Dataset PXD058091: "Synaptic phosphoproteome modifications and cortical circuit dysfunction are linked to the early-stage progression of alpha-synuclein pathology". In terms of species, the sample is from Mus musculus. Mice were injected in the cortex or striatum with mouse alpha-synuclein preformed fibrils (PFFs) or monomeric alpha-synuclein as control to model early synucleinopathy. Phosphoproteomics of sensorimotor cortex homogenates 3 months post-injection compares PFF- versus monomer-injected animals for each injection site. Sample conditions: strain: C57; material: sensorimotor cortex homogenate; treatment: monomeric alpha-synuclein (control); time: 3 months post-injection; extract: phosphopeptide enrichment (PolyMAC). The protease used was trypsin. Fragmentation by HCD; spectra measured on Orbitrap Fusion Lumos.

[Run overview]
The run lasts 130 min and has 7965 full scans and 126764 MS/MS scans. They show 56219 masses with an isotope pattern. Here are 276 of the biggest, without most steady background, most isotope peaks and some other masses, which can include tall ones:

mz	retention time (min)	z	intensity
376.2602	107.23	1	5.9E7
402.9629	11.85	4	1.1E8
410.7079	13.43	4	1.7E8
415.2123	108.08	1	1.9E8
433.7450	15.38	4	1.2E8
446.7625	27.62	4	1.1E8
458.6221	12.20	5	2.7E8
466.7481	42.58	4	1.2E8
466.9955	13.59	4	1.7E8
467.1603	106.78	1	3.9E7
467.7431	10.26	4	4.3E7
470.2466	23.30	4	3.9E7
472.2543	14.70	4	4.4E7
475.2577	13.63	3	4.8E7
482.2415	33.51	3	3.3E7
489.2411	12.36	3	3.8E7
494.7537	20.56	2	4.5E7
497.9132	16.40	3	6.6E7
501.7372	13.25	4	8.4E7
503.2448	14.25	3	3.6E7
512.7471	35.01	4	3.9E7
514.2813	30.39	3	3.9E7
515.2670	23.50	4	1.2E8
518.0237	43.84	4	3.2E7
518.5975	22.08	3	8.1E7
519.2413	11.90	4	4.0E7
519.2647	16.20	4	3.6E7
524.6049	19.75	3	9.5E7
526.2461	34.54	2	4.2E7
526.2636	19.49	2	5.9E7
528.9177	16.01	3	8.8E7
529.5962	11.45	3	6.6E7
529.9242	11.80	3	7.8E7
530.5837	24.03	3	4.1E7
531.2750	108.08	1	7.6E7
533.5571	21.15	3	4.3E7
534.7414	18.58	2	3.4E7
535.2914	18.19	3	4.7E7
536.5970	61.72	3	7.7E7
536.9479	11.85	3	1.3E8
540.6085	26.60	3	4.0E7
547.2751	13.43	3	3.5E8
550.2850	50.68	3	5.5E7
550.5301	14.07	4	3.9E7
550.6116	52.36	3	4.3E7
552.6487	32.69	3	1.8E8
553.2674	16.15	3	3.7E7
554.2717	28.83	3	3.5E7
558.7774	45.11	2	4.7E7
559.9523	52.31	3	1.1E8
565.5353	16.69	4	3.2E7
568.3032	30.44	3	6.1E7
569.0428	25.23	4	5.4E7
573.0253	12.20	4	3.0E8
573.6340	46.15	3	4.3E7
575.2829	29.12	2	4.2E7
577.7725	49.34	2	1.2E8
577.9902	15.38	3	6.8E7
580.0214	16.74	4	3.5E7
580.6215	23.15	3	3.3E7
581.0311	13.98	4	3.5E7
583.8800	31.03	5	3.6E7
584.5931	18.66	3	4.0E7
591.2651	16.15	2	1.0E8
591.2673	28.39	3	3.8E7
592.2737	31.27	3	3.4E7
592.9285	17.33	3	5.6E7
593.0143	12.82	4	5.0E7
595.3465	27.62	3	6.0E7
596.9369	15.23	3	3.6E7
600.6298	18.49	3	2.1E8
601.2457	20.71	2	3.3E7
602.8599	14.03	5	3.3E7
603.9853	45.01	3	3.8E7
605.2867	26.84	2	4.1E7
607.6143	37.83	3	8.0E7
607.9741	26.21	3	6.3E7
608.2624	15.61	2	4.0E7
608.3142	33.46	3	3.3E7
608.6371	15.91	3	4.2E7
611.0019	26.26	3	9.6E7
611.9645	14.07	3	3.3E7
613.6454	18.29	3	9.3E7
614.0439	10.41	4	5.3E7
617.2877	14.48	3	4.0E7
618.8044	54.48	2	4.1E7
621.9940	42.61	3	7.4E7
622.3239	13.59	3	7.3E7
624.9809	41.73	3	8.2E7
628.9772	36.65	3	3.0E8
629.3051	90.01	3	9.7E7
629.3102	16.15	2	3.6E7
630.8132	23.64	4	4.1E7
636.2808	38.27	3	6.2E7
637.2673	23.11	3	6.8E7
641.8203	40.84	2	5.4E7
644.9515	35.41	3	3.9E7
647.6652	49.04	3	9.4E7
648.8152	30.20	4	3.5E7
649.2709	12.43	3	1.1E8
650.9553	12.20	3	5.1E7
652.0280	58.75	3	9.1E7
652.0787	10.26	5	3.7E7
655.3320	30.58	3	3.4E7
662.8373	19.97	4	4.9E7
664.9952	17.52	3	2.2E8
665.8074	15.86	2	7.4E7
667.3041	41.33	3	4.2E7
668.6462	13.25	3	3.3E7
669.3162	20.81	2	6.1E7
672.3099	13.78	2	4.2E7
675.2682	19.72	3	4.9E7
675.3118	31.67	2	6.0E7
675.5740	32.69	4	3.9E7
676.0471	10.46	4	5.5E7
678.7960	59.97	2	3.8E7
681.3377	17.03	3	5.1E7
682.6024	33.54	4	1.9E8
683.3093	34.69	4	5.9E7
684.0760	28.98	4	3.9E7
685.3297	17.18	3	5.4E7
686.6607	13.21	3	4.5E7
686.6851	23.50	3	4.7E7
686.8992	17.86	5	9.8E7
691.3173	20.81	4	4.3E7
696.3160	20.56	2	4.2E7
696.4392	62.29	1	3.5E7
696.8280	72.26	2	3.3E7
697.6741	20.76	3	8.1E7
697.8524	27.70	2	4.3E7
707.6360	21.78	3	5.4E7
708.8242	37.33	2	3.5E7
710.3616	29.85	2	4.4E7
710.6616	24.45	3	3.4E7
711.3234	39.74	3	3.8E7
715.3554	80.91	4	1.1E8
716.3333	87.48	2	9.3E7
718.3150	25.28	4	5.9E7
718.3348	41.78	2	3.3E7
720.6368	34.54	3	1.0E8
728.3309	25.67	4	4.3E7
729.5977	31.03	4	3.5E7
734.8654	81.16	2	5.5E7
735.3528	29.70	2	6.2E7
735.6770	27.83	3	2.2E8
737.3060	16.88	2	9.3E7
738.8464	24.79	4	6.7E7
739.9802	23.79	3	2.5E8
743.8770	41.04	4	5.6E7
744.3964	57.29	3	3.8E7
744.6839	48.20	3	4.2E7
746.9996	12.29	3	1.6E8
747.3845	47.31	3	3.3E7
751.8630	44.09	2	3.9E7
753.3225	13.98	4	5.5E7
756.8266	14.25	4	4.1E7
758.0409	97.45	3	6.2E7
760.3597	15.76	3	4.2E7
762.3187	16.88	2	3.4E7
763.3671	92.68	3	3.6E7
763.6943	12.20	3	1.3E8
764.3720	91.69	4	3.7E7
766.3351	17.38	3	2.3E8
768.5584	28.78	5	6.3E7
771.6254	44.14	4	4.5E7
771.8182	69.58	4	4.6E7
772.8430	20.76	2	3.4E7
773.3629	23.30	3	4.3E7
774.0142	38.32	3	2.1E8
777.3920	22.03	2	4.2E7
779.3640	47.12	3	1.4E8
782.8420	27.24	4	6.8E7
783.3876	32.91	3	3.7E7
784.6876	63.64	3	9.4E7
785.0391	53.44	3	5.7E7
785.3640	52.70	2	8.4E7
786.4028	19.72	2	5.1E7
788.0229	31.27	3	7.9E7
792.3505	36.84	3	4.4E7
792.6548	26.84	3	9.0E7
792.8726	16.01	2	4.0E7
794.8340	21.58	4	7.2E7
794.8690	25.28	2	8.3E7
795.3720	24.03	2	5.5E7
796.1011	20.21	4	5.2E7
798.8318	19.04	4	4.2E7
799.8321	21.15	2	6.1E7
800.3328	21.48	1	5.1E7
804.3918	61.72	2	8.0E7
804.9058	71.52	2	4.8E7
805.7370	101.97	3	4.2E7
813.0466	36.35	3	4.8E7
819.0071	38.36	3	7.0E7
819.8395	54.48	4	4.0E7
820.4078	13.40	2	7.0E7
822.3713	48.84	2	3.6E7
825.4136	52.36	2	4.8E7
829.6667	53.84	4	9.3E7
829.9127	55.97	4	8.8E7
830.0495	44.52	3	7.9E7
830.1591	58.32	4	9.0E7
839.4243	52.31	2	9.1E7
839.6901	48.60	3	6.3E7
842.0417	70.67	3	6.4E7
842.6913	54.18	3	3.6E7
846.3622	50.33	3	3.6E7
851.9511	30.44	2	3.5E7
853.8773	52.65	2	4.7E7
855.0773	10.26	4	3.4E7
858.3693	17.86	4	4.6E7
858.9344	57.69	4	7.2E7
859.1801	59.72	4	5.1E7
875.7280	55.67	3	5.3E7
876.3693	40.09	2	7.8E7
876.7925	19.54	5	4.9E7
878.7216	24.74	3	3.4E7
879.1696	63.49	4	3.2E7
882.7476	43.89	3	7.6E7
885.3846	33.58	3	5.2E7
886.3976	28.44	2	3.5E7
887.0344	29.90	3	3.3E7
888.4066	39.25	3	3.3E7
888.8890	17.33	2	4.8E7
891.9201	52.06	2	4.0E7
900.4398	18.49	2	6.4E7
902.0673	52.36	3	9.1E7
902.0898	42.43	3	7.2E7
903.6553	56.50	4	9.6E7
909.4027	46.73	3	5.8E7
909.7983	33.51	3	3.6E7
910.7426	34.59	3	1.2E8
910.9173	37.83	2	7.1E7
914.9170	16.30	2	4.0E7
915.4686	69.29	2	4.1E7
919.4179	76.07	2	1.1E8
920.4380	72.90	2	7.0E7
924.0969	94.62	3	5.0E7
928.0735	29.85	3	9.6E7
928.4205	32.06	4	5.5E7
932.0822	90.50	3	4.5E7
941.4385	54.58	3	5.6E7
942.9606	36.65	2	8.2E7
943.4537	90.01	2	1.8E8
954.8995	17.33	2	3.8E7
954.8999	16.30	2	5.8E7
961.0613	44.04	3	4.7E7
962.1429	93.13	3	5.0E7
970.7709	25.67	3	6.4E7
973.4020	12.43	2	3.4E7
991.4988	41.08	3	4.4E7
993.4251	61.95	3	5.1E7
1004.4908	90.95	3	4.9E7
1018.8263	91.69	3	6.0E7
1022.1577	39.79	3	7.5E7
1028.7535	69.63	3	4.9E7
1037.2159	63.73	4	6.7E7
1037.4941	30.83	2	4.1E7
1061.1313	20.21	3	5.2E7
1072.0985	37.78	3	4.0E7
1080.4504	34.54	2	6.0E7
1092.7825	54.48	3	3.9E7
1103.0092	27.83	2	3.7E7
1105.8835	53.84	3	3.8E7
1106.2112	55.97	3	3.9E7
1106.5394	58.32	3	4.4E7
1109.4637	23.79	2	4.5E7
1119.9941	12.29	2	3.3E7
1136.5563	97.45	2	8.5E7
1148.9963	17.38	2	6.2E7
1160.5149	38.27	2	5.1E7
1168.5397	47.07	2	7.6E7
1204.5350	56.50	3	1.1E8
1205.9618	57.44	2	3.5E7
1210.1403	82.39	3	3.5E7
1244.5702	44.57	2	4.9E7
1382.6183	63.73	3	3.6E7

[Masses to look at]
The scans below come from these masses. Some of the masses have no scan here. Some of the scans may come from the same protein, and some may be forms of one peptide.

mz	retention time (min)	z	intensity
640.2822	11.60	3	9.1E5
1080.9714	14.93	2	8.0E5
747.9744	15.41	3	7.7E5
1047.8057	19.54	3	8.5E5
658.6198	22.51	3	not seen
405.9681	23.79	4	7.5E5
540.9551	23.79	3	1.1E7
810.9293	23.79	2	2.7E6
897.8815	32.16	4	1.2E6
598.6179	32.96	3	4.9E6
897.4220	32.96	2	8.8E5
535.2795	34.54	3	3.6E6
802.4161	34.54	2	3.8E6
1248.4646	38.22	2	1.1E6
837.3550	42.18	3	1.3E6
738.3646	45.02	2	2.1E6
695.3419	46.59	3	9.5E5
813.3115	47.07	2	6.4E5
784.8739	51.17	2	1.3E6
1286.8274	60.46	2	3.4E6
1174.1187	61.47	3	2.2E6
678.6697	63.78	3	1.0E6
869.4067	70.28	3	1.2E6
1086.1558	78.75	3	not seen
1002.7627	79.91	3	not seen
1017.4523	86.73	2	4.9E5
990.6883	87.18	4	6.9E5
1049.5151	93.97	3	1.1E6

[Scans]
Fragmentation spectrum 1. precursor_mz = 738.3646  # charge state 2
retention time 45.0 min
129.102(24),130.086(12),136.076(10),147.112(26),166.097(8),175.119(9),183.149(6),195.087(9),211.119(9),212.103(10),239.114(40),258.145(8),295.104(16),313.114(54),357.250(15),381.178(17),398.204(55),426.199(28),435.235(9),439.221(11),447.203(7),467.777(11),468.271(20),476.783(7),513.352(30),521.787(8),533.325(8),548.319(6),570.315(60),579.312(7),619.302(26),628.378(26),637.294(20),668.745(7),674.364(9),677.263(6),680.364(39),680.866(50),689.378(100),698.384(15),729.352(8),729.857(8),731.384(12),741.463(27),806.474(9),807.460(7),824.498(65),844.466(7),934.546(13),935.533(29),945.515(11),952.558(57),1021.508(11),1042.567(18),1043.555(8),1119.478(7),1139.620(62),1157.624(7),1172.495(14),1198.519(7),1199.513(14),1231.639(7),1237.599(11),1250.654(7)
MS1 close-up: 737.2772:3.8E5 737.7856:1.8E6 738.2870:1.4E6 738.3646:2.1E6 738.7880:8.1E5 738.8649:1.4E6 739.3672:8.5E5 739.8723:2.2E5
Call: [Gln->pyro-Glu]-QSNIQT[Phospho]LDRPIK (90%)
Explained peaks:
* 129.102 = y1-H2O
* 130.086 = y1-NH3
* 147.112 = y1
* 295.104 = b3-H2O
* 313.114 = b3
* 357.250 = y3
* 398.204 = a4
* 426.199 = b4
* 476.783 = y8-H3PO4++
* 513.352 = y4
* 533.325 = y9-H3PO4++
* 628.378 = y5
* 637.294 = b6-H3PO4
* 689.378 = prec-H3PO4++
* 729.857 = prec-NH3++
* 741.463 = y6
* 824.498 = y7-H3PO4
* 952.558 = y8-H3PO4
* 1021.508 = b9-H3PO4
* 1119.478 = b9
* 1198.519 = b10-H2O
* 1199.513 = b10-NH3
* 1231.639 = b11-H3PO4

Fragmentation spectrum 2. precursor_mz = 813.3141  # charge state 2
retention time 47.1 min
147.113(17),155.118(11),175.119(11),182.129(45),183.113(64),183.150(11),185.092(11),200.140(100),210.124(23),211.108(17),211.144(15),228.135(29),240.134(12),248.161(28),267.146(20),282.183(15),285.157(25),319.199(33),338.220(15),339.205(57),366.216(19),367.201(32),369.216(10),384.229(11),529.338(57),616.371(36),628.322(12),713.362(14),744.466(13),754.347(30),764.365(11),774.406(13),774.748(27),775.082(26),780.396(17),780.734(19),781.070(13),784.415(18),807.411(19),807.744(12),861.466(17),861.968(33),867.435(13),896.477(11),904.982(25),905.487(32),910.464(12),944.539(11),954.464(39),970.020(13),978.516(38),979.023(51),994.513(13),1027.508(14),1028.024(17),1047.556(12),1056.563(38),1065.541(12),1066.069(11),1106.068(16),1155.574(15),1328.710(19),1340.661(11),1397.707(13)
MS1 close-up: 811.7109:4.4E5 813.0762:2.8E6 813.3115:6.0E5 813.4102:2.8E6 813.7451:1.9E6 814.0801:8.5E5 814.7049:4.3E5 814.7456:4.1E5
Call: QSS[Phospho]C[Carbamidomethyl]ESITDEFSR (45%) / QS[Phospho]SC[Carbamidomethyl]ESITDEFSR (45%)
The site of the modification is ambiguous.
Explained peaks (first sequence):
* 175.119 = y1
* 754.347 = y6
* 867.435 = y7
* 954.464 = y8

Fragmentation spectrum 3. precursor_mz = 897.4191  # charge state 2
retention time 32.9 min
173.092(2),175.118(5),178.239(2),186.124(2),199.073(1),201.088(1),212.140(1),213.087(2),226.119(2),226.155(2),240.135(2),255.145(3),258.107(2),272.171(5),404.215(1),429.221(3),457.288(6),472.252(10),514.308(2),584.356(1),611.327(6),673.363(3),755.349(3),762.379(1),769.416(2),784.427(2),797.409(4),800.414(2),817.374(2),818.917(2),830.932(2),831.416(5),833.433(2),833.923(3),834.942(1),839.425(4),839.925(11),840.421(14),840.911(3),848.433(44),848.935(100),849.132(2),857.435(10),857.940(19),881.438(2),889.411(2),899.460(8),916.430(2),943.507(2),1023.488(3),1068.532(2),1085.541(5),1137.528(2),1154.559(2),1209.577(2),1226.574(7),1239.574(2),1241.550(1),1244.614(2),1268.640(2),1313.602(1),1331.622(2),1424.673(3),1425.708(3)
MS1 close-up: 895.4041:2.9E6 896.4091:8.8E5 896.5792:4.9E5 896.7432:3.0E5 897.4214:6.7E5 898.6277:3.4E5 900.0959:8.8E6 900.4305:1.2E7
Call: GAGSRLS[Phospho]WPESEGKPR (98%)
Explained peaks:
* 175.118 = y1
* 255.145 = y2-NH3
* 272.171 = y2
* 429.221 = b5
* 457.288 = y4
* 611.327 = b7-H3PO4
* 673.363 = y6
* 797.409 = b8-H3PO4
* 848.433 = prec-H3PO4++
* 899.460 = y8
* 1085.541 = y9
* 1154.559 = y10-H3PO4
* 1239.574 = b12-H3PO4

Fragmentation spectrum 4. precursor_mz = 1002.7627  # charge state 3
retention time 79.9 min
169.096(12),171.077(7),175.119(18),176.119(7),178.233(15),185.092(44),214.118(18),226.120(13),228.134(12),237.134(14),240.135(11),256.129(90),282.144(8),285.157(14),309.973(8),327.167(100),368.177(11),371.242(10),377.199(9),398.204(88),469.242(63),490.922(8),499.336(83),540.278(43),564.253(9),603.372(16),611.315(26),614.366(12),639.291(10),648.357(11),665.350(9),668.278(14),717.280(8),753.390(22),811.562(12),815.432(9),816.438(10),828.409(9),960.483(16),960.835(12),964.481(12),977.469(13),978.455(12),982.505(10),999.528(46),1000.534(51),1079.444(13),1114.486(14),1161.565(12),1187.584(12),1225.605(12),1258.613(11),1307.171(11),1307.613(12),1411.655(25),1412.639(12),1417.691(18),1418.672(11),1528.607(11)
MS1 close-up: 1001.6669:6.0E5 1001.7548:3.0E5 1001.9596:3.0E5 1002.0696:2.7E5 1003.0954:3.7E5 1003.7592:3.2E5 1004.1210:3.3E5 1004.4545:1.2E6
Call: [Acetyl]-AAAAAAAAAAGDSDS[Phospho]WDADTFSM[Oxidation]EDPVRK (50%) / [Acetyl]-AAAAAAAAAAGDS[Phospho]DSWDADTFSM[Oxidation]EDPVRK (40%)
The site of the modification is ambiguous.
Explained peaks (first sequence):
* 185.092 = b2
* 214.118 = AAA internal
* 228.134 = a3
* 256.129 = b3
* 285.157 = AAAA internal
* 327.167 = b4
* 398.204 = b5
* 469.242 = b6
* 499.336 = y4
* 540.278 = b7
* 611.315 = b8
* 614.366 = y5
* 753.390 = b10
* 977.469 = y8
* 1411.655 = y12

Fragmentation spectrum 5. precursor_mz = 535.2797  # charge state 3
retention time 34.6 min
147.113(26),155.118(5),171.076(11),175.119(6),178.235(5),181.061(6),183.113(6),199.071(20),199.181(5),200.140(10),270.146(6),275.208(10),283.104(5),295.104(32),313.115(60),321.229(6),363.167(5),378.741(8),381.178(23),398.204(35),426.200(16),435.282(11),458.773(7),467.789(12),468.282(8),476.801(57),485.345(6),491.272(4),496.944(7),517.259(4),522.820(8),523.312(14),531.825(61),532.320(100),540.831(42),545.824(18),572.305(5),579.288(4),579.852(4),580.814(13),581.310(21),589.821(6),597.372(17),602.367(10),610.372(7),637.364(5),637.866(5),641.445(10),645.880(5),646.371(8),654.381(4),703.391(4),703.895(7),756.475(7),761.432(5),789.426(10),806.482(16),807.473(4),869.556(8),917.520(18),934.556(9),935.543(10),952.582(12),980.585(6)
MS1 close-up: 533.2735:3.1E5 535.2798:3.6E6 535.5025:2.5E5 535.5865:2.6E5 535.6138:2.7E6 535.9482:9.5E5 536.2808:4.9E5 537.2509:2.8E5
Compared with scan 1, this peptide measures about 128.10 Da heavier. The peaks in common include that scan's b3, b4 and y1. Moved by the same mass: scan 1's y3 to 485.345 (y4 here), y4 to 641.445 (y5 here), y5 to 756.475 (y6 here), y6 to 869.556 (y7 here).
Call: [Gln->pyro-Glu]-QSNIQT[Phospho]LDRPIKK (99%)
Explained peaks:
* 147.113 = y1
* 171.076 = a2
* 181.061 = b2-H2O
* 199.071 = b2
* 275.208 = y2
* 295.104 = b3-H2O
* 313.115 = b3
* 321.229 = y5++
* 378.741 = y6++
* 398.204 = a4
* 426.200 = b4
* 435.282 = y7++
* 476.801 = y8-H3PO4++
* 485.345 = y4
* 540.831 = y9-H3PO4++
* 580.814 = y9-H2O++
* 581.310 = y9-NH3++
* 589.821 = y9++
* 597.372 = y10-H3PO4++
* 637.364 = y10-H2O++
* 637.866 = y10-H2O++ M+1
* 641.445 = y5
* 703.391 = y11++
* 703.895 = y11++ M+1
* 756.475 = y6
* 869.556 = y7

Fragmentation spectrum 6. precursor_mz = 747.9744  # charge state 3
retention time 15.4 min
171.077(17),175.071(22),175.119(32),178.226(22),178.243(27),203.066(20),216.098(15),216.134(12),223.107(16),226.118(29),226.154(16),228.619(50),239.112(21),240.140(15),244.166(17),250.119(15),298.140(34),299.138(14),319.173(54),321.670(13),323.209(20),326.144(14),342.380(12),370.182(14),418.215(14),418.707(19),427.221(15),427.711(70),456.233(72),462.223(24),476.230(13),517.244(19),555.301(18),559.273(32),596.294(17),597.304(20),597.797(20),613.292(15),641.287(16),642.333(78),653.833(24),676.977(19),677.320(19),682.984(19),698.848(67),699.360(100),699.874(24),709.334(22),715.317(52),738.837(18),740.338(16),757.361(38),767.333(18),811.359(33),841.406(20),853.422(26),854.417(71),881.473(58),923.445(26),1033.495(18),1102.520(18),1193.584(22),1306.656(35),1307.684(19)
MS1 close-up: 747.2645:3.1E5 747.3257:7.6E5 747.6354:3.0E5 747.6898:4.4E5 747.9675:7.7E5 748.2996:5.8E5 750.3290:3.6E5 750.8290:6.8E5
Call: DSLSTHTS[Phospho]PSQS[Phospho]PNSVHGSR at M+1 (35%) / DSLSTHT[Phospho]SPSQS[Phospho]PNSVHGSR at M+1 (10%) / DSLSTHT[Phospho]S[Phospho]PSQSPN[Deamidated]SVHGSR (10%) / DSLSTHTS[Phospho]PS[Phospho]QSPNSVHGSR at M+1 (10%) / anything else (35%)
Explained peaks (first sequence):
* 175.071 = a2
* 175.119 = y1
* 203.066 = b2
* 228.619 = y4++
* 298.140 = b3-H2O
* 319.173 = y3
* 321.670 = y6++
* 326.144 = STH internal
* 370.182 = y7-NH3++
* 418.215 = y8-H2O++
* 418.707 = y8-NH3++
* 427.221 = y8++
* 456.233 = y4
* 555.301 = y5
* 613.292 = a6
* 641.287 = b6
* 642.333 = y6
* 811.359 = b8-H3PO4
* 853.422 = y8

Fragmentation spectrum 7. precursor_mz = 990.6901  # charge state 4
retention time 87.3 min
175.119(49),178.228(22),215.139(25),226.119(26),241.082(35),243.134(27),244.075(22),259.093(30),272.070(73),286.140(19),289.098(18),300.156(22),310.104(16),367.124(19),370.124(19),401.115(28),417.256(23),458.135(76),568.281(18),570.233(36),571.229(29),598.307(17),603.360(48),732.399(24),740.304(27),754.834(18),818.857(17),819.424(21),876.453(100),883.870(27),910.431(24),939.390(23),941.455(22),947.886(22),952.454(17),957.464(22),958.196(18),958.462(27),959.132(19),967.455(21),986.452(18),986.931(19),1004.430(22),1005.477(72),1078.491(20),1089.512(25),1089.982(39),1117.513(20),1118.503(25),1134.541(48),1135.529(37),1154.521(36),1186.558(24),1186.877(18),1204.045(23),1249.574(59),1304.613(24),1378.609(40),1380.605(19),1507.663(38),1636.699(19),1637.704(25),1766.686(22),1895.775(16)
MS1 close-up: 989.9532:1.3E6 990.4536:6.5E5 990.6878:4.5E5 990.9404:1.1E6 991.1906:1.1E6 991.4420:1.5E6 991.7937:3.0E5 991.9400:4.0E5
Call: QC[Carbamidomethyl]EGITS[Phospho]PEGSKSIVEGIIEEEEEDEEGSESVNKR (55%) / QC[Carbamidomethyl]EGITSPEGSKS[Phospho]IVEGIIEEEEEDEEGSESVNKR (15%) / QC[Carbamidomethyl]EGITSPEGS[Phospho]KSIVEGIIEEEEEDEEGSESVNKR (15%) / anything else (15%)
The site of the modification is ambiguous.
Explained peaks (first sequence):
* 175.119 = y1
* 215.139 = IT internal
* 241.082 = EE-H2O internal
* 243.134 = IE internal
* 259.093 = EE internal
* 272.070 = b2-NH3
* 286.140 = VEG internal
* 289.098 = b2
* 300.156 = EGI internal
* 401.115 = b3-NH3
* 417.256 = y3
* 458.135 = b4-NH3
* 570.233 = b5-H2O
* 571.229 = b5-NH3
* 603.360 = y5
* 732.399 = y6
* 818.857 = y14++
* 819.424 = y7
* 876.453 = y8
* 939.390 = y16-NH3++
* 947.886 = y16++
* 1004.430 = y17++
* 1005.477 = y9
* 1117.513 = y10-NH3
* 1134.541 = y10
* 1249.574 = y11
* 1378.609 = y12
* 1507.663 = y13
* 1636.699 = y14
* 1637.704 = y14 M+1

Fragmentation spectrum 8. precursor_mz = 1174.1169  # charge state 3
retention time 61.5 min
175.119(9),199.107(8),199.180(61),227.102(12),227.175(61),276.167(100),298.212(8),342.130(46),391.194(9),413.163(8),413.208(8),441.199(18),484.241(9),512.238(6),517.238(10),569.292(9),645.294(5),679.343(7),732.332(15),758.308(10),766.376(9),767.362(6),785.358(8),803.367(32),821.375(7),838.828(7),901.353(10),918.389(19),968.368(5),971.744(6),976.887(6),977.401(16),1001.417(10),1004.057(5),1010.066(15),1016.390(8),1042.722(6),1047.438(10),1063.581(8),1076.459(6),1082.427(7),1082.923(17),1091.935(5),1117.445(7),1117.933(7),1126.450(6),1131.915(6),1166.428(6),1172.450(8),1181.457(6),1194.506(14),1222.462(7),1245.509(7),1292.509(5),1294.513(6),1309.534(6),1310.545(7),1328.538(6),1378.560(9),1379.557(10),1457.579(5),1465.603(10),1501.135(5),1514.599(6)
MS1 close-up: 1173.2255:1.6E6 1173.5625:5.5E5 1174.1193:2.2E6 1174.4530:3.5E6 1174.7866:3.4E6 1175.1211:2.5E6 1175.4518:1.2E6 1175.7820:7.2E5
Call: LLAPEDVKQS[Phospho]PDEFC[Carbamidomethyl]HS[Phospho]DFEDASQGS[Phospho]DTR (80%) / anything else (20%)
Explained peaks:
* 175.119 = y1
* 199.107 = PE-CO internal
* 199.180 = a2
* 227.102 = PE internal
* 227.175 = b2
* 276.167 = y2
* 298.212 = b3
* 342.130 = PED internal
* 391.194 = y3
* 441.199 = PEDV internal
* 517.238 = y5-H3PO4
* 569.292 = PEDVK internal
* 645.294 = y6-H3PO4
* 732.332 = y7-H3PO4
* 803.367 = y8-H3PO4
* 918.389 = y9-H3PO4
* 1047.438 = y10-H3PO4
* 1063.581 = b10-H3PO4
* 1194.506 = y11-H3PO4
* 1309.534 = y12-H3PO4
* 1310.545 = y12-H3PO4 M+1

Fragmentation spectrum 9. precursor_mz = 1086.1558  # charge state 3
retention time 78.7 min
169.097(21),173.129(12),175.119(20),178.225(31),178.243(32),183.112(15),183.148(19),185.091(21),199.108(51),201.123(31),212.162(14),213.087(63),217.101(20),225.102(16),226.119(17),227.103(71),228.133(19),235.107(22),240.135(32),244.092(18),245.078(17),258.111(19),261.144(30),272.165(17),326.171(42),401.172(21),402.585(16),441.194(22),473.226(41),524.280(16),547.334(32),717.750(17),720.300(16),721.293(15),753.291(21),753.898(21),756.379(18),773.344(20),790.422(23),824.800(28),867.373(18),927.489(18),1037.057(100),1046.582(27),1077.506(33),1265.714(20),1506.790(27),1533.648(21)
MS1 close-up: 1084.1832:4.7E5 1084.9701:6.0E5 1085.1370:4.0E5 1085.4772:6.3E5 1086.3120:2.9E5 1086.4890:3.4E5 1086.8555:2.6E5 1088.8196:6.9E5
Call: REDGFDFS[Phospho]NEADSSIPGSPIQHGSTDLGIK (35%) / REDGFDFSNEADS[Phospho]SIPGSPIQHGSTDLGIK (15%) / REDGFDFSNEADSS[Phospho]IPGSPIQHGSTDLGIK (10%) / anything else (40%)
The site of the modification is ambiguous.
Explained peaks (first sequence):
* 401.172 = b3
* 720.300 = b6
* 753.898 = y15++
* 790.422 = y8
* 867.373 = b7
* 927.489 = y9
* 1506.790 = y15

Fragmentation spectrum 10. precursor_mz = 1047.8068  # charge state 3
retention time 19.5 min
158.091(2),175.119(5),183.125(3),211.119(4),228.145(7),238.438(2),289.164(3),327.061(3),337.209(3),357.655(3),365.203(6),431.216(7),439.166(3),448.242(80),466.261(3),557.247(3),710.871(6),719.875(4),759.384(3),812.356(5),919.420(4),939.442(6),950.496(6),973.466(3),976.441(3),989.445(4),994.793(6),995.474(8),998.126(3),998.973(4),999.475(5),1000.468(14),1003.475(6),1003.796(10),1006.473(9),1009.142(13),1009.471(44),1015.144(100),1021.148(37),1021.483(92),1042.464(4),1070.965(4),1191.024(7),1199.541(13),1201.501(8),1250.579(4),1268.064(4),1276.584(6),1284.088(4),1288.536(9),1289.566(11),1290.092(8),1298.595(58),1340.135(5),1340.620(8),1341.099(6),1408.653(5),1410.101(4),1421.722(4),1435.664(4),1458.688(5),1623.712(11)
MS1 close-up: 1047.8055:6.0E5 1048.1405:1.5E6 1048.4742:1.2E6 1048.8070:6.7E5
Call: RAHT[Phospho]PTPGIYMGRPTHSGGGGGGGGGGGGGGGGGGR (65%) / RAHTPT[Phospho]PGIYMGRPTHSGGGGGGGGGGGGGGGGGGR (25%)
The site of the modification is ambiguous.
Explained peaks (first sequence):
* 158.091 = y1-NH3
* 175.119 = y1
* 211.119 = b2-NH3
* 228.145 = b2
* 289.164 = y3
* 337.209 = a3
* 365.203 = b3
* 448.242 = b4-H3PO4
* 557.247 = y8-NH3
* 710.871 = b13-H3PO4++
* 759.384 = b14-H3PO4++
* 812.356 = y23++
* 999.475 = b18++
* 1015.144 = prec-H3PO4+++
* 1191.024 = y30-NH3++
* 1199.541 = y30++
* 1201.501 = y19
* 1288.536 = y20
* 1289.566 = y32-H2O++
* 1290.092 = y32-NH3++
* 1298.595 = y32++
* 1340.135 = y33-H3PO4++
* 1408.653 = y34-H3PO4++
* 1623.712 = y23

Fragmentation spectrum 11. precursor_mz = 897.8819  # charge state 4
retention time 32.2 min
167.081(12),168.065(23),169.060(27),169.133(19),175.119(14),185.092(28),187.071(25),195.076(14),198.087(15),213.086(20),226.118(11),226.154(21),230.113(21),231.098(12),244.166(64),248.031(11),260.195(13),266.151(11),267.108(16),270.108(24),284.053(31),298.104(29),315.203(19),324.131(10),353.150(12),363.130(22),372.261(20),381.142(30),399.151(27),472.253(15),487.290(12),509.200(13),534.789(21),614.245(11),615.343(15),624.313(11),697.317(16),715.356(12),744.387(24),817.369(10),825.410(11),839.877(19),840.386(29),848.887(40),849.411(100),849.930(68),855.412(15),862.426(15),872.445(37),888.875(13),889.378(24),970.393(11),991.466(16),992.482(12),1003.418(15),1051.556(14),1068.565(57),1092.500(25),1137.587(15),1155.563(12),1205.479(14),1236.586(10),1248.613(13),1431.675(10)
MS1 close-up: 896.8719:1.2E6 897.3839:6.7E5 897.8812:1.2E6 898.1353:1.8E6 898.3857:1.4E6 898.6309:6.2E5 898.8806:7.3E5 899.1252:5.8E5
Call: EGETQSGTFEHESQSDFQNSQS[Phospho]PVQEQDKPK (70%) / anything else (30%)
Explained peaks:
* 169.060 = b2-H2O
* 187.071 = b2
* 226.154 = y2-H2O
* 244.166 = y2
* 298.104 = b3-H2O
* 372.261 = y3
* 399.151 = b4-H2O
* 487.290 = y4
* 534.789 = y9++
* 614.245 = b6-H2O
* 615.343 = y5
* 697.317 = PVQEQD internal
* 744.387 = y6
* 855.412 = y7-NH3
* 872.445 = y7
* 1068.565 = y9
* 1137.587 = y10-H3PO4

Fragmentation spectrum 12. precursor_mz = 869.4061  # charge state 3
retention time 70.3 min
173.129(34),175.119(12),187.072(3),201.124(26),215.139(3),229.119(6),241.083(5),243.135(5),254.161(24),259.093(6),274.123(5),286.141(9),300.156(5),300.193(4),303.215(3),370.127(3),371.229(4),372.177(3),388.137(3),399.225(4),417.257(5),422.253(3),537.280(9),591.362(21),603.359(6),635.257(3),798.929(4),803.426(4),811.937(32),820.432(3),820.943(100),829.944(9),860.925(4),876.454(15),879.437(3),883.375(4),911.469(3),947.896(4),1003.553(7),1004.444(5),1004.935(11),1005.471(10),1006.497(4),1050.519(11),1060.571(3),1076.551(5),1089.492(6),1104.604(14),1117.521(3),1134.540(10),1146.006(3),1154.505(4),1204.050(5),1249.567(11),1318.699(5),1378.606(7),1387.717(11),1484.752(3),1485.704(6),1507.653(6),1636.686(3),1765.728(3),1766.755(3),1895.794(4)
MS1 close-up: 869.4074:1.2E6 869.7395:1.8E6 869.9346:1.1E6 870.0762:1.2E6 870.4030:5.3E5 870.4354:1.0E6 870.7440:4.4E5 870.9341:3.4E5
Call: SIVEGIIEEEEEDEEGSESVNKR (99%)
Explained peaks:
* 173.129 = a2
* 175.119 = y1
* 201.124 = b2
* 286.141 = VEG internal
* 300.156 = EGI internal
* 300.193 = b3
* 303.215 = y2
* 370.127 = EEE-H2O internal
* 372.177 = IEE internal
* 388.137 = EEE internal
* 399.225 = IVEG internal
* 417.257 = y3
* 603.359 = y5
* 876.454 = y8
* 883.375 = y15++
* 947.896 = y16++
* 1004.444 = y17++
* 1089.492 = y19++
* 1117.521 = y10-NH3
* 1134.540 = y10
* 1249.567 = y11
* 1378.606 = y12
* 1507.653 = y13
* 1636.686 = y14
* 1765.728 = y15

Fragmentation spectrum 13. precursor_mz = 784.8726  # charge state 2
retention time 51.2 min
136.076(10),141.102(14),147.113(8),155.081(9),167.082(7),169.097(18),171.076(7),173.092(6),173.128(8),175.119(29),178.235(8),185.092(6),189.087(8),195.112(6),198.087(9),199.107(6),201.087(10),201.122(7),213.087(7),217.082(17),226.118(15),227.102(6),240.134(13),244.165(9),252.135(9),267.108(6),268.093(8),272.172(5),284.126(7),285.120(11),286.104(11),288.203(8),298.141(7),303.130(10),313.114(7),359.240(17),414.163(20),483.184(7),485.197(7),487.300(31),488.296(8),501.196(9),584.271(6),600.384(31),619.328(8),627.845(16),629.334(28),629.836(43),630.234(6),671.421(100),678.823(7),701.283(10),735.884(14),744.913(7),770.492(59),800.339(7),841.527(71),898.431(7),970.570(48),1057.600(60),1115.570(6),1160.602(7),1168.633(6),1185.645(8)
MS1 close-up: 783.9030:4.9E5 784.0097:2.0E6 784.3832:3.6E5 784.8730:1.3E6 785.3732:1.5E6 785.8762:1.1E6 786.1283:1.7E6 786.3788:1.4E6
Call: TDS[Phospho]QSEAVAIQAIR (98%)
Explained peaks:
* 173.092 = EA-CO internal
* 175.119 = y1
* 189.087 = a2
* 201.087 = EA internal
* 217.082 = b2
* 286.104 = b3-H3PO4
* 288.203 = y2
* 359.240 = y3
* 414.163 = b4-H3PO4
* 487.300 = y4
* 501.196 = b5-H3PO4
* 600.384 = y5
* 627.845 = y12-H3PO4++
* 630.234 = b6-H3PO4
* 671.421 = y6
* 735.884 = prec-H3PO4++
* 770.492 = y7
* 800.339 = b8-H3PO4
* 841.527 = y8
* 970.570 = y9
* 1057.600 = y10
* 1168.633 = y11-NH3

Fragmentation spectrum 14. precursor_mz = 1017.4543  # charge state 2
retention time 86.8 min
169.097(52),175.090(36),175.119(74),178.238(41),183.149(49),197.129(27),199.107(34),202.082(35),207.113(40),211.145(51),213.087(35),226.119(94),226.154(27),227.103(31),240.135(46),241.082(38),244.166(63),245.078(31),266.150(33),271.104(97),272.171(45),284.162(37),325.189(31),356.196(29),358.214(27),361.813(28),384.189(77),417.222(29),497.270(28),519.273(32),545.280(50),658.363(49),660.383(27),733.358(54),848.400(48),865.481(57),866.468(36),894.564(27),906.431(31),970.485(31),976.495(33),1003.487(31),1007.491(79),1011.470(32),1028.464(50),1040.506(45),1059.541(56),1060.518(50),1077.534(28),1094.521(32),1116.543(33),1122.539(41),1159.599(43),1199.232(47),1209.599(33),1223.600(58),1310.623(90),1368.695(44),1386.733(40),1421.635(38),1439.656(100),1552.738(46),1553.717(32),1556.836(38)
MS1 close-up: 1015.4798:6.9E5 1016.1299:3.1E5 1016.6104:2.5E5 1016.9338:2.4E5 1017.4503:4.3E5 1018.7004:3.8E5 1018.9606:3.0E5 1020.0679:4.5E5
Call: SNS[Phospho]LLESTDYWLQNQR (90%) / S[Phospho]NSLLESTDYWLQNQR (10%)
The site of the modification is ambiguous.
Explained peaks (first sequence):
* 175.119 = y1
* 202.082 = b2
* 271.104 = b3-H3PO4
* 356.196 = LQN internal
* 384.189 = b4-H3PO4
* 417.222 = y3
* 497.270 = b5-H3PO4
* 545.280 = y4
* 658.363 = y5
* 1122.539 = y8
* 1310.623 = y10
* 1421.635 = y11-H2O
* 1439.656 = y11
* 1552.738 = y12

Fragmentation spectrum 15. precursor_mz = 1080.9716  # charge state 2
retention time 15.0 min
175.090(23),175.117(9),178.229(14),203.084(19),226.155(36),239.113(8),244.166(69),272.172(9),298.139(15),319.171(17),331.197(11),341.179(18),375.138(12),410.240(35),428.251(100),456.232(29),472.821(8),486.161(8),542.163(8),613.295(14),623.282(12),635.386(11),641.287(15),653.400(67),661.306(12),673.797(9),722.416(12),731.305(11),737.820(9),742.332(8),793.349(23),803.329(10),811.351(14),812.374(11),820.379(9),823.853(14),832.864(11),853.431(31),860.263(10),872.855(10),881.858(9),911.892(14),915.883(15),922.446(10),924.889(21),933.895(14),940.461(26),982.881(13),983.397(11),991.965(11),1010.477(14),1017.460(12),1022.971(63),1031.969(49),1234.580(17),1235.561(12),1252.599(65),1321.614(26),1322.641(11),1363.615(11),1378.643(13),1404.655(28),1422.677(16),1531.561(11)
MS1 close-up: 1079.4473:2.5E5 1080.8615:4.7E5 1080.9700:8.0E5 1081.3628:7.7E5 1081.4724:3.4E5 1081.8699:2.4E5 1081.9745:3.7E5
Call: DSLSTHTS[Phospho]PSQSPNSVHGSR (90%)
Explained peaks:
* 175.117 = y1
* 298.139 = b3-H2O
* 319.171 = y3
* 456.232 = y4
* 613.295 = a6
* 623.282 = b6-H2O
* 641.287 = b6
* 661.306 = y13-H3PO4++
* 742.332 = b7
* 811.351 = b8-H3PO4
* 853.431 = y8
* 922.446 = y9-H2O
* 940.461 = y9
* 1031.969 = prec-H3PO4++
* 1234.580 = y12-H2O
* 1235.561 = y12-NH3
* 1252.599 = y12
* 1321.614 = y13-H3PO4
* 1422.677 = y14-H3PO4

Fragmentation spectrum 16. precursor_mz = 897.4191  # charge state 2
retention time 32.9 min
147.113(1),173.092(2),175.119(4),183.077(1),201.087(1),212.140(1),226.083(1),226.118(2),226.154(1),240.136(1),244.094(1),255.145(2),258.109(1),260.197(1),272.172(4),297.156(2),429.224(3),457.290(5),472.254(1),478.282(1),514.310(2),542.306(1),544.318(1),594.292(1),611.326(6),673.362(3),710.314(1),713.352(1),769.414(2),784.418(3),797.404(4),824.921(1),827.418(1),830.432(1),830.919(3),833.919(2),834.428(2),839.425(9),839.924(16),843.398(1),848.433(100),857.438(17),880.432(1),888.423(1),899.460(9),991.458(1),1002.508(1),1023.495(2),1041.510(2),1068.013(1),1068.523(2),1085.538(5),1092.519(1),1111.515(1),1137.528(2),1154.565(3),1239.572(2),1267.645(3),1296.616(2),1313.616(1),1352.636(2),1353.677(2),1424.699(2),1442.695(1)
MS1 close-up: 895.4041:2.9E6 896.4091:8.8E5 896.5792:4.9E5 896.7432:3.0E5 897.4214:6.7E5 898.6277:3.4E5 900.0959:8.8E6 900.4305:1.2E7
The same precursor as scan 3 and at about the same time. Recurring here: scan 3's b5, y1, y2, y4, y6, y8 and y9.
Call: GAGSRLS[Phospho]WPESEGKPR (99%)
Explained peaks:
* 175.119 = y1
* 226.154 = KP internal
* 255.145 = y2-NH3
* 272.172 = y2
* 429.224 = b5
* 457.290 = y4
* 514.310 = a6
* 542.306 = b6
* 611.326 = b7-H3PO4
* 673.362 = y6
* 797.404 = b8-H3PO4
* 848.433 = prec-H3PO4++
* 888.423 = prec-H2O++
* 899.460 = y8
* 1023.495 = b10-H3PO4
* 1068.523 = y9-NH3
* 1085.538 = y9
* 1154.565 = y10-H3PO4
* 1239.572 = b12-H3PO4
* 1267.645 = y11-H3PO4
* 1424.699 = b14-H3PO4

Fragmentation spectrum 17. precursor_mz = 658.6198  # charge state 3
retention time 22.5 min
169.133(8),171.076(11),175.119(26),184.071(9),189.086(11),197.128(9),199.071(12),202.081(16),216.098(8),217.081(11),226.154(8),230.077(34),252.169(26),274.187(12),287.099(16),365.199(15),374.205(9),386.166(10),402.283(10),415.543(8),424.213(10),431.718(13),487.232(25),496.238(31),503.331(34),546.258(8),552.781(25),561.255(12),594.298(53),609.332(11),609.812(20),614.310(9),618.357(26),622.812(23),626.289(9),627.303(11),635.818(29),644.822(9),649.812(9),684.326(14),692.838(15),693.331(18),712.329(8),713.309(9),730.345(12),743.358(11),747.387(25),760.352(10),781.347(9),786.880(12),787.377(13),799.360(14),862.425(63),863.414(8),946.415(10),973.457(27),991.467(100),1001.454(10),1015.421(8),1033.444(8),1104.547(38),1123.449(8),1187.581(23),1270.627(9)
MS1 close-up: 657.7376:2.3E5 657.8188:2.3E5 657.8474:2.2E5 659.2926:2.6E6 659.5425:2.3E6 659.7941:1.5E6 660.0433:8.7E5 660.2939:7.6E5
Call: QSS[Phospho]KNLLSC[Carbamidomethyl]ENSDQGAR (40%) / QSSKNLLS[Phospho]C[Carbamidomethyl]ENSDQGAR (30%) / QSSKNLLSC[Carbamidomethyl]ENS[Phospho]DQGAR (15%)
The site of the modification is ambiguous.
Explained peaks (first sequence):
* 175.119 = y1
* 199.071 = b2-NH3
* 216.098 = b2
* 546.258 = y5
* 787.377 = y14-H2O++
* 1123.449 = y10

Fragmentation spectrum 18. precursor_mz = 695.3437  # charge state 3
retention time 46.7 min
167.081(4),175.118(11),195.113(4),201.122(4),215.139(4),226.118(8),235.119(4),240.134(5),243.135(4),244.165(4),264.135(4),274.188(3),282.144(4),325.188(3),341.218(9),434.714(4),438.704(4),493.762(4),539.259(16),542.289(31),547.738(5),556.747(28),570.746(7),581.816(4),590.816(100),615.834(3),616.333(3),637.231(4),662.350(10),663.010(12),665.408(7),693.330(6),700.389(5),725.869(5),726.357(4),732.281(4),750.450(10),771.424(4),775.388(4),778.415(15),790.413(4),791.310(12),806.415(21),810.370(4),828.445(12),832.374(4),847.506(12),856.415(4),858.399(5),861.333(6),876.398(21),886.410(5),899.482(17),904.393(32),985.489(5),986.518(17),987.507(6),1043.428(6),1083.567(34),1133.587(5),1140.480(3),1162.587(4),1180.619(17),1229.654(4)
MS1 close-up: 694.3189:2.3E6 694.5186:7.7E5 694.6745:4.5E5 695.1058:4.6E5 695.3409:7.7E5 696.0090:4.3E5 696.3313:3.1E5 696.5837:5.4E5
Call: TPRDS[Phospho]PGIPPSAGAHQLFR (70%) / T[Phospho]PRDSPGIPPSAGAHQLFR (25%)
The site of the modification is ambiguous.
Explained peaks (first sequence):
* 175.118 = y1
* 195.113 = PP internal
* 264.135 = PPS-H2O internal
* 282.144 = PPS internal
* 493.762 = y9++
* 539.259 = b5-H3PO4
* 542.289 = y10++
* 581.816 = y11-H2O++
* 590.816 = y11++
* 637.231 = b5
* 693.330 = b7-H3PO4
* 700.389 = y5
* 771.424 = y6
* 791.310 = b7
* 806.415 = b8-H3PO4
* 828.445 = y7
* 876.398 = a8
* 899.482 = y8
* 904.393 = b8
* 986.518 = y9
* 1083.567 = y10
* 1180.619 = y11

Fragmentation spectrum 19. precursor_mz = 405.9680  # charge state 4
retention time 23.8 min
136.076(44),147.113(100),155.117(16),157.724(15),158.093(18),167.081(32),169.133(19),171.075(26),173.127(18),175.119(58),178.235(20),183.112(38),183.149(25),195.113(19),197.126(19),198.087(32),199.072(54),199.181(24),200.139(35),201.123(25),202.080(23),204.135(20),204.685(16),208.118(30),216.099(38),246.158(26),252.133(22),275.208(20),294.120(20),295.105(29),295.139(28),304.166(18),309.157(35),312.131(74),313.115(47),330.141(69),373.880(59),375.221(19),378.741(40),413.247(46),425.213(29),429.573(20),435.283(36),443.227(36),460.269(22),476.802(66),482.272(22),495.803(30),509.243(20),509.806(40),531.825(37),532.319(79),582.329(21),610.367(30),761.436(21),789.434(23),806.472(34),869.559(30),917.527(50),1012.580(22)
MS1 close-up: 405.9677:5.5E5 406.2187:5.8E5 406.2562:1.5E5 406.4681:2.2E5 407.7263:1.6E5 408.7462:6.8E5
Compared with scan 5, this peptide measures about 17.03 Da heavier. Recurring here: that scan's y1, y2, y6++, y7 and y7++. Moved by the same mass: that scan's b2 to 216.099, b3 to 330.141, b4 to 443.227.
Call: QSNIQT[Phospho]LDRPIKK (99%)
Explained peaks:
* 147.113 = y1
* 198.087 = b2-H2O
* 199.072 = b2-NH3
* 216.099 = b2
* 275.208 = y2
* 312.131 = b3-H2O
* 313.115 = b3-NH3
* 330.141 = b3
* 378.741 = y6++
* 425.213 = b4-H2O
* 435.283 = y7++
* 443.227 = b4
* 476.802 = y8-H3PO4++
* 482.272 = LDRP internal
* 869.559 = y7

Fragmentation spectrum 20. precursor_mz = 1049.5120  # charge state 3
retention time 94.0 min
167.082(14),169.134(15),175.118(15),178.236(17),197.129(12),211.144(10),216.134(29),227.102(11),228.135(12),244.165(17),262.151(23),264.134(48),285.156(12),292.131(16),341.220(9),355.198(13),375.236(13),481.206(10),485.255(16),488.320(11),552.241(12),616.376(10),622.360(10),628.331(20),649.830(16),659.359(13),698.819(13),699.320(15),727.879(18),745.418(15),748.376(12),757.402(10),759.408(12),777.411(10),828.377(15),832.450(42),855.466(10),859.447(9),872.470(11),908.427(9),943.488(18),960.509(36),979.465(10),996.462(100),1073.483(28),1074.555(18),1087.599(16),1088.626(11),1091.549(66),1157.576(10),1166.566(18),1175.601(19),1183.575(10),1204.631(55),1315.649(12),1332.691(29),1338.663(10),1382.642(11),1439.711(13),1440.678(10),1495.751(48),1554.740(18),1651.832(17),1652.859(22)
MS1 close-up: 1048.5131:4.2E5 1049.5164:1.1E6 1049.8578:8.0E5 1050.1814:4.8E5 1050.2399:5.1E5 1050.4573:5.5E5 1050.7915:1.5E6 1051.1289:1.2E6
Call: GPHAKVS[Phospho]PVNDVDVGVYQLMQSEQLLSR (90%)
Explained peaks:
* 169.134 = PV-CO internal
* 175.118 = y1
* 197.129 = PV internal
* 262.151 = y2
* 264.134 = YQ-CO internal
* 292.131 = YQ internal
* 375.236 = y3
* 488.320 = y4
* 616.376 = y5
* 649.830 = b13-H3PO4++
* 659.359 = b7-H3PO4
* 698.819 = b13++
* 699.320 = b13++ M+1
* 745.418 = y6
* 748.376 = y12++
* 777.411 = b16-H3PO4++
* 832.450 = y7
* 943.488 = y8-NH3
* 960.509 = y8
* 1091.549 = y9
* 1204.631 = y10
* 1332.691 = y11
* 1495.751 = y12
* 1651.832 = y14

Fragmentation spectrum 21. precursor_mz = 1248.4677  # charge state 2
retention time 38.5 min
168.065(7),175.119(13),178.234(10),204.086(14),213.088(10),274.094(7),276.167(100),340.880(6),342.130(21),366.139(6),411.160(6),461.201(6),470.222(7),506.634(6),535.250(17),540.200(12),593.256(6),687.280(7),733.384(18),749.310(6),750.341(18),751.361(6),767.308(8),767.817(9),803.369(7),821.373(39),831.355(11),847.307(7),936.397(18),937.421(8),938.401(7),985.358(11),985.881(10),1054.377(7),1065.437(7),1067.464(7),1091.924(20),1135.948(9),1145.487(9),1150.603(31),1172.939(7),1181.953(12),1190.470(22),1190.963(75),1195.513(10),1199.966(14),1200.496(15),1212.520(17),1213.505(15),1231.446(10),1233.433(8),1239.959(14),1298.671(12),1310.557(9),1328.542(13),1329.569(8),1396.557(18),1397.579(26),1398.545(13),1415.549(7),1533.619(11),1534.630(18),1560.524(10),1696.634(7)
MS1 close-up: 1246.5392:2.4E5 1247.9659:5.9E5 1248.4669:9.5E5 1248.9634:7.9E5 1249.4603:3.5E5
Call: QSPDEFC[Carbamidomethyl]HS[Phospho]DFEDASQGSDTR at M+1 (98%)
Explained peaks:
* 175.119 = y1
* 276.167 = y2
* 342.130 = PDE internal
* 461.201 = y4-NH3
* 535.250 = y5
* 540.200 = b5-NH3
* 750.341 = y7
* 767.308 = y14-H3PO4++
* 803.369 = y8-H2O
* 821.373 = y8
* 847.307 = b7-NH3
* 936.397 = y9
* 1065.437 = y10
* 1212.520 = y11
* 1396.557 = y13-H3PO4
* 1533.619 = y14-H3PO4
* 1534.630 = y14-H3PO4 M+1

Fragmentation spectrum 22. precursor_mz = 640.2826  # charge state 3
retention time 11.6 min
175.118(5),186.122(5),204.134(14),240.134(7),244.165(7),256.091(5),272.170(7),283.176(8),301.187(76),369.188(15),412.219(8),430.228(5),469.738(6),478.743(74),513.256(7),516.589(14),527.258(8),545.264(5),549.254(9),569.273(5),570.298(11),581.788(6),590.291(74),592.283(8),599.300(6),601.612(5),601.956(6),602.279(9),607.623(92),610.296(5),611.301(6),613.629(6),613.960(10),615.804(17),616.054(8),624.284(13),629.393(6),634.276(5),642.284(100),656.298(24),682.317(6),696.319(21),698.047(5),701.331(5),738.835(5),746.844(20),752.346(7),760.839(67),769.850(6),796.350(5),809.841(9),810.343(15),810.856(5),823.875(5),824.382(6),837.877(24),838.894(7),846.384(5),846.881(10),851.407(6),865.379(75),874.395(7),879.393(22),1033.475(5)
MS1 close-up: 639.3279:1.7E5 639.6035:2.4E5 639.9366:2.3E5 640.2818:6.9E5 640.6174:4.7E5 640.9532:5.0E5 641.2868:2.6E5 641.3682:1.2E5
Call: GSEPRDPGS[Phospho]PRGSEEPGK (98%)
Explained peaks:
* 186.122 = y2-H2O
* 204.134 = y2
* 256.091 = b3-H2O
* 283.176 = y3-H2O
* 301.187 = y3
* 369.188 = PRD internal
* 412.219 = y4-H2O
* 430.228 = y4
* 469.738 = y9-H2O++
* 478.743 = y9++
* 513.256 = y10-H3PO4++
* 527.258 = b5
* 590.291 = y12-H3PO4++
* 607.623 = prec-H3PO4+++
* 634.276 = prec-H2O+++
* 642.284 = b6
* 656.298 = PRGSEE internal
* 696.319 = b14-H3PO4++
* 760.839 = b15-H3PO4++
* 796.350 = b8
* 837.877 = b17-H3PO4++
* 838.894 = y16-H3PO4++
* 865.379 = b9-H3PO4

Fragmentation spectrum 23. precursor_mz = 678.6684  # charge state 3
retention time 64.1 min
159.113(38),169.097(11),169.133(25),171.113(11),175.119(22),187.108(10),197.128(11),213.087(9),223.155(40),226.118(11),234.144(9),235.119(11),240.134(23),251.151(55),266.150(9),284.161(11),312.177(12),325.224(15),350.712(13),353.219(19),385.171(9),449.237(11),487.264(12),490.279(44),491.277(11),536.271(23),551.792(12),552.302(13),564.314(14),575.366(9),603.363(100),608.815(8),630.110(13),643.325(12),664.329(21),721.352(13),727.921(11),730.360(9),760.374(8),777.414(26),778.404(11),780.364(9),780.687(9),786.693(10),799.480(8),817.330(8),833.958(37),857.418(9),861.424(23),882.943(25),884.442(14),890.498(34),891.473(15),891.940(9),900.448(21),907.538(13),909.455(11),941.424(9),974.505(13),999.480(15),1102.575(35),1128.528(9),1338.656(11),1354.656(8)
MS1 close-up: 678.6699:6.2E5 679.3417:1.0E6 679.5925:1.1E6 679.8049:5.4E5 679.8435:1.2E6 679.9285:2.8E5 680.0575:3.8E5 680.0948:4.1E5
Call: unknown

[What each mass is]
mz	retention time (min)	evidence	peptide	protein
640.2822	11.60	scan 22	GSEPRDPGS[Phospho]PRGSEEPGK	Agap2
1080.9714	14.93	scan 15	DSLSTHTS[Phospho]PSQSPNSVHGSR	Rbsn
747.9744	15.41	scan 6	DSLSTHTS[Phospho]PSQS[Phospho]PNSVHGSR at M+1 (only a guess)	Rbsn, if the peptide is right
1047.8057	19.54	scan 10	RAHT[Phospho]PTPGIYMGRPTHSGGGGGGGGGGGGGGGGGGR (site uncertain)	a variant or close relative of Tra2a
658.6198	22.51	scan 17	QSS[Phospho]KNLLSC[Carbamidomethyl]ENSDQGAR (site uncertain)	Gad1
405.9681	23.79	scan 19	QSNIQT[Phospho]LDRPIKK	Kctd16
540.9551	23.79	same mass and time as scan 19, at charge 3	QSNIQT[Phospho]LDRPIKK	Kctd16
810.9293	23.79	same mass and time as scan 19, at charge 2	QSNIQT[Phospho]LDRPIKK	Kctd16
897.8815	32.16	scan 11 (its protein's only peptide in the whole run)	EGETQSGTFEHESQSDFQNSQS[Phospho]PVQEQDKPK (uncertain)	Rbm6, if the peptide is right (rests on one peptide)
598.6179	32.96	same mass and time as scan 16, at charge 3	GAGSRLS[Phospho]WPESEGKPR	Agap2
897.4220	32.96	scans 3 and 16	GAGSRLS[Phospho]WPESEGKPR	Agap2
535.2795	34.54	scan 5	[Gln->pyro-Glu]-QSNIQT[Phospho]LDRPIKK	Kctd16
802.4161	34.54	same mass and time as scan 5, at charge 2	[Gln->pyro-Glu]-QSNIQT[Phospho]LDRPIKK	Kctd16
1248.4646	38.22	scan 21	QSPDEFC[Carbamidomethyl]HS[Phospho]DFEDASQGSDTR at M+1	Kctd16
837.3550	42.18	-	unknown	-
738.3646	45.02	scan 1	[Gln->pyro-Glu]-QSNIQT[Phospho]LDRPIK	Kctd16
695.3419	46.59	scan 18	TPRDS[Phospho]PGIPPSAGAHQLFR (site uncertain)	Rps6ka1
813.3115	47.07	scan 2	QSS[Phospho]C[Carbamidomethyl]ESITDEFSR (site uncertain)	Sphkap
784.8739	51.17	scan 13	TDS[Phospho]QSEAVAIQAIR	Agap2
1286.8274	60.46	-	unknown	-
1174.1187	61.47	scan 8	LLAPEDVKQS[Phospho]PDEFC[Carbamidomethyl]HS[Phospho]DFEDASQGS[Phospho]DTR (uncertain)	Kctd16, if the peptide is right
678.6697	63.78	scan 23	unknown	-
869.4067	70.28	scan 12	SIVEGIIEEEEEDEEGSESVNKR	Ppme1
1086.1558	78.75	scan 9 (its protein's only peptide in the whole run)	REDGFDFS[Phospho]NEADSSIPGSPIQHGSTDLGIK (only a guess)	Hycc2, if the peptide is right (rests on one peptide)
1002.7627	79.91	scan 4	[Acetyl]-AAAAAAAAAAGDSDS[Phospho]WDADTFSM[Oxidation]EDPVRK (site uncertain)	Eif3j1 (or a close relative)
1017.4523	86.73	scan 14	SNS[Phospho]LLESTDYWLQNQR (site uncertain)	Sphkap
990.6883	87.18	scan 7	QC[Carbamidomethyl]EGITS[Phospho]PEGSKSIVEGIIEEEEEDEEGSESVNKR (site uncertain)	Ppme1
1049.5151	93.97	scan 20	GPHAKVS[Phospho]PVNDVDVGVYQLMQSEQLLSR	Chmp7

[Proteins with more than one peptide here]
- Scans 1, 5, 19 and 21: 3 peptides of BTB/POZ domain-containing protein KCTD16 (Kctd16, Q5DTY9). These scans cover residues 129-149 and 335-347 of its 427 residues. Scan 8 may belong here too.
- Scans 2 and 14: 2 peptides of A-kinase anchor protein SPHKAP (Sphkap, Q6NSW3). These scans cover residues 48-63 and 1104-1116 of its 1687 residues.
- Scans 3, 13, 16 and 22: 3 peptides of Arf-GAP with GTPase, ANK repeat and PH domain-containing protein 2 (Agap2, Q3UHD9). These scans cover residues 46-63, 205-220 and 919-932 of its 1186 residues.
- Scans 7 and 12: 2 peptides of Protein phosphatase methylesterase 1 (Ppme1, Q8BVQ5). These scans cover residues 237-271 of its 386 residues.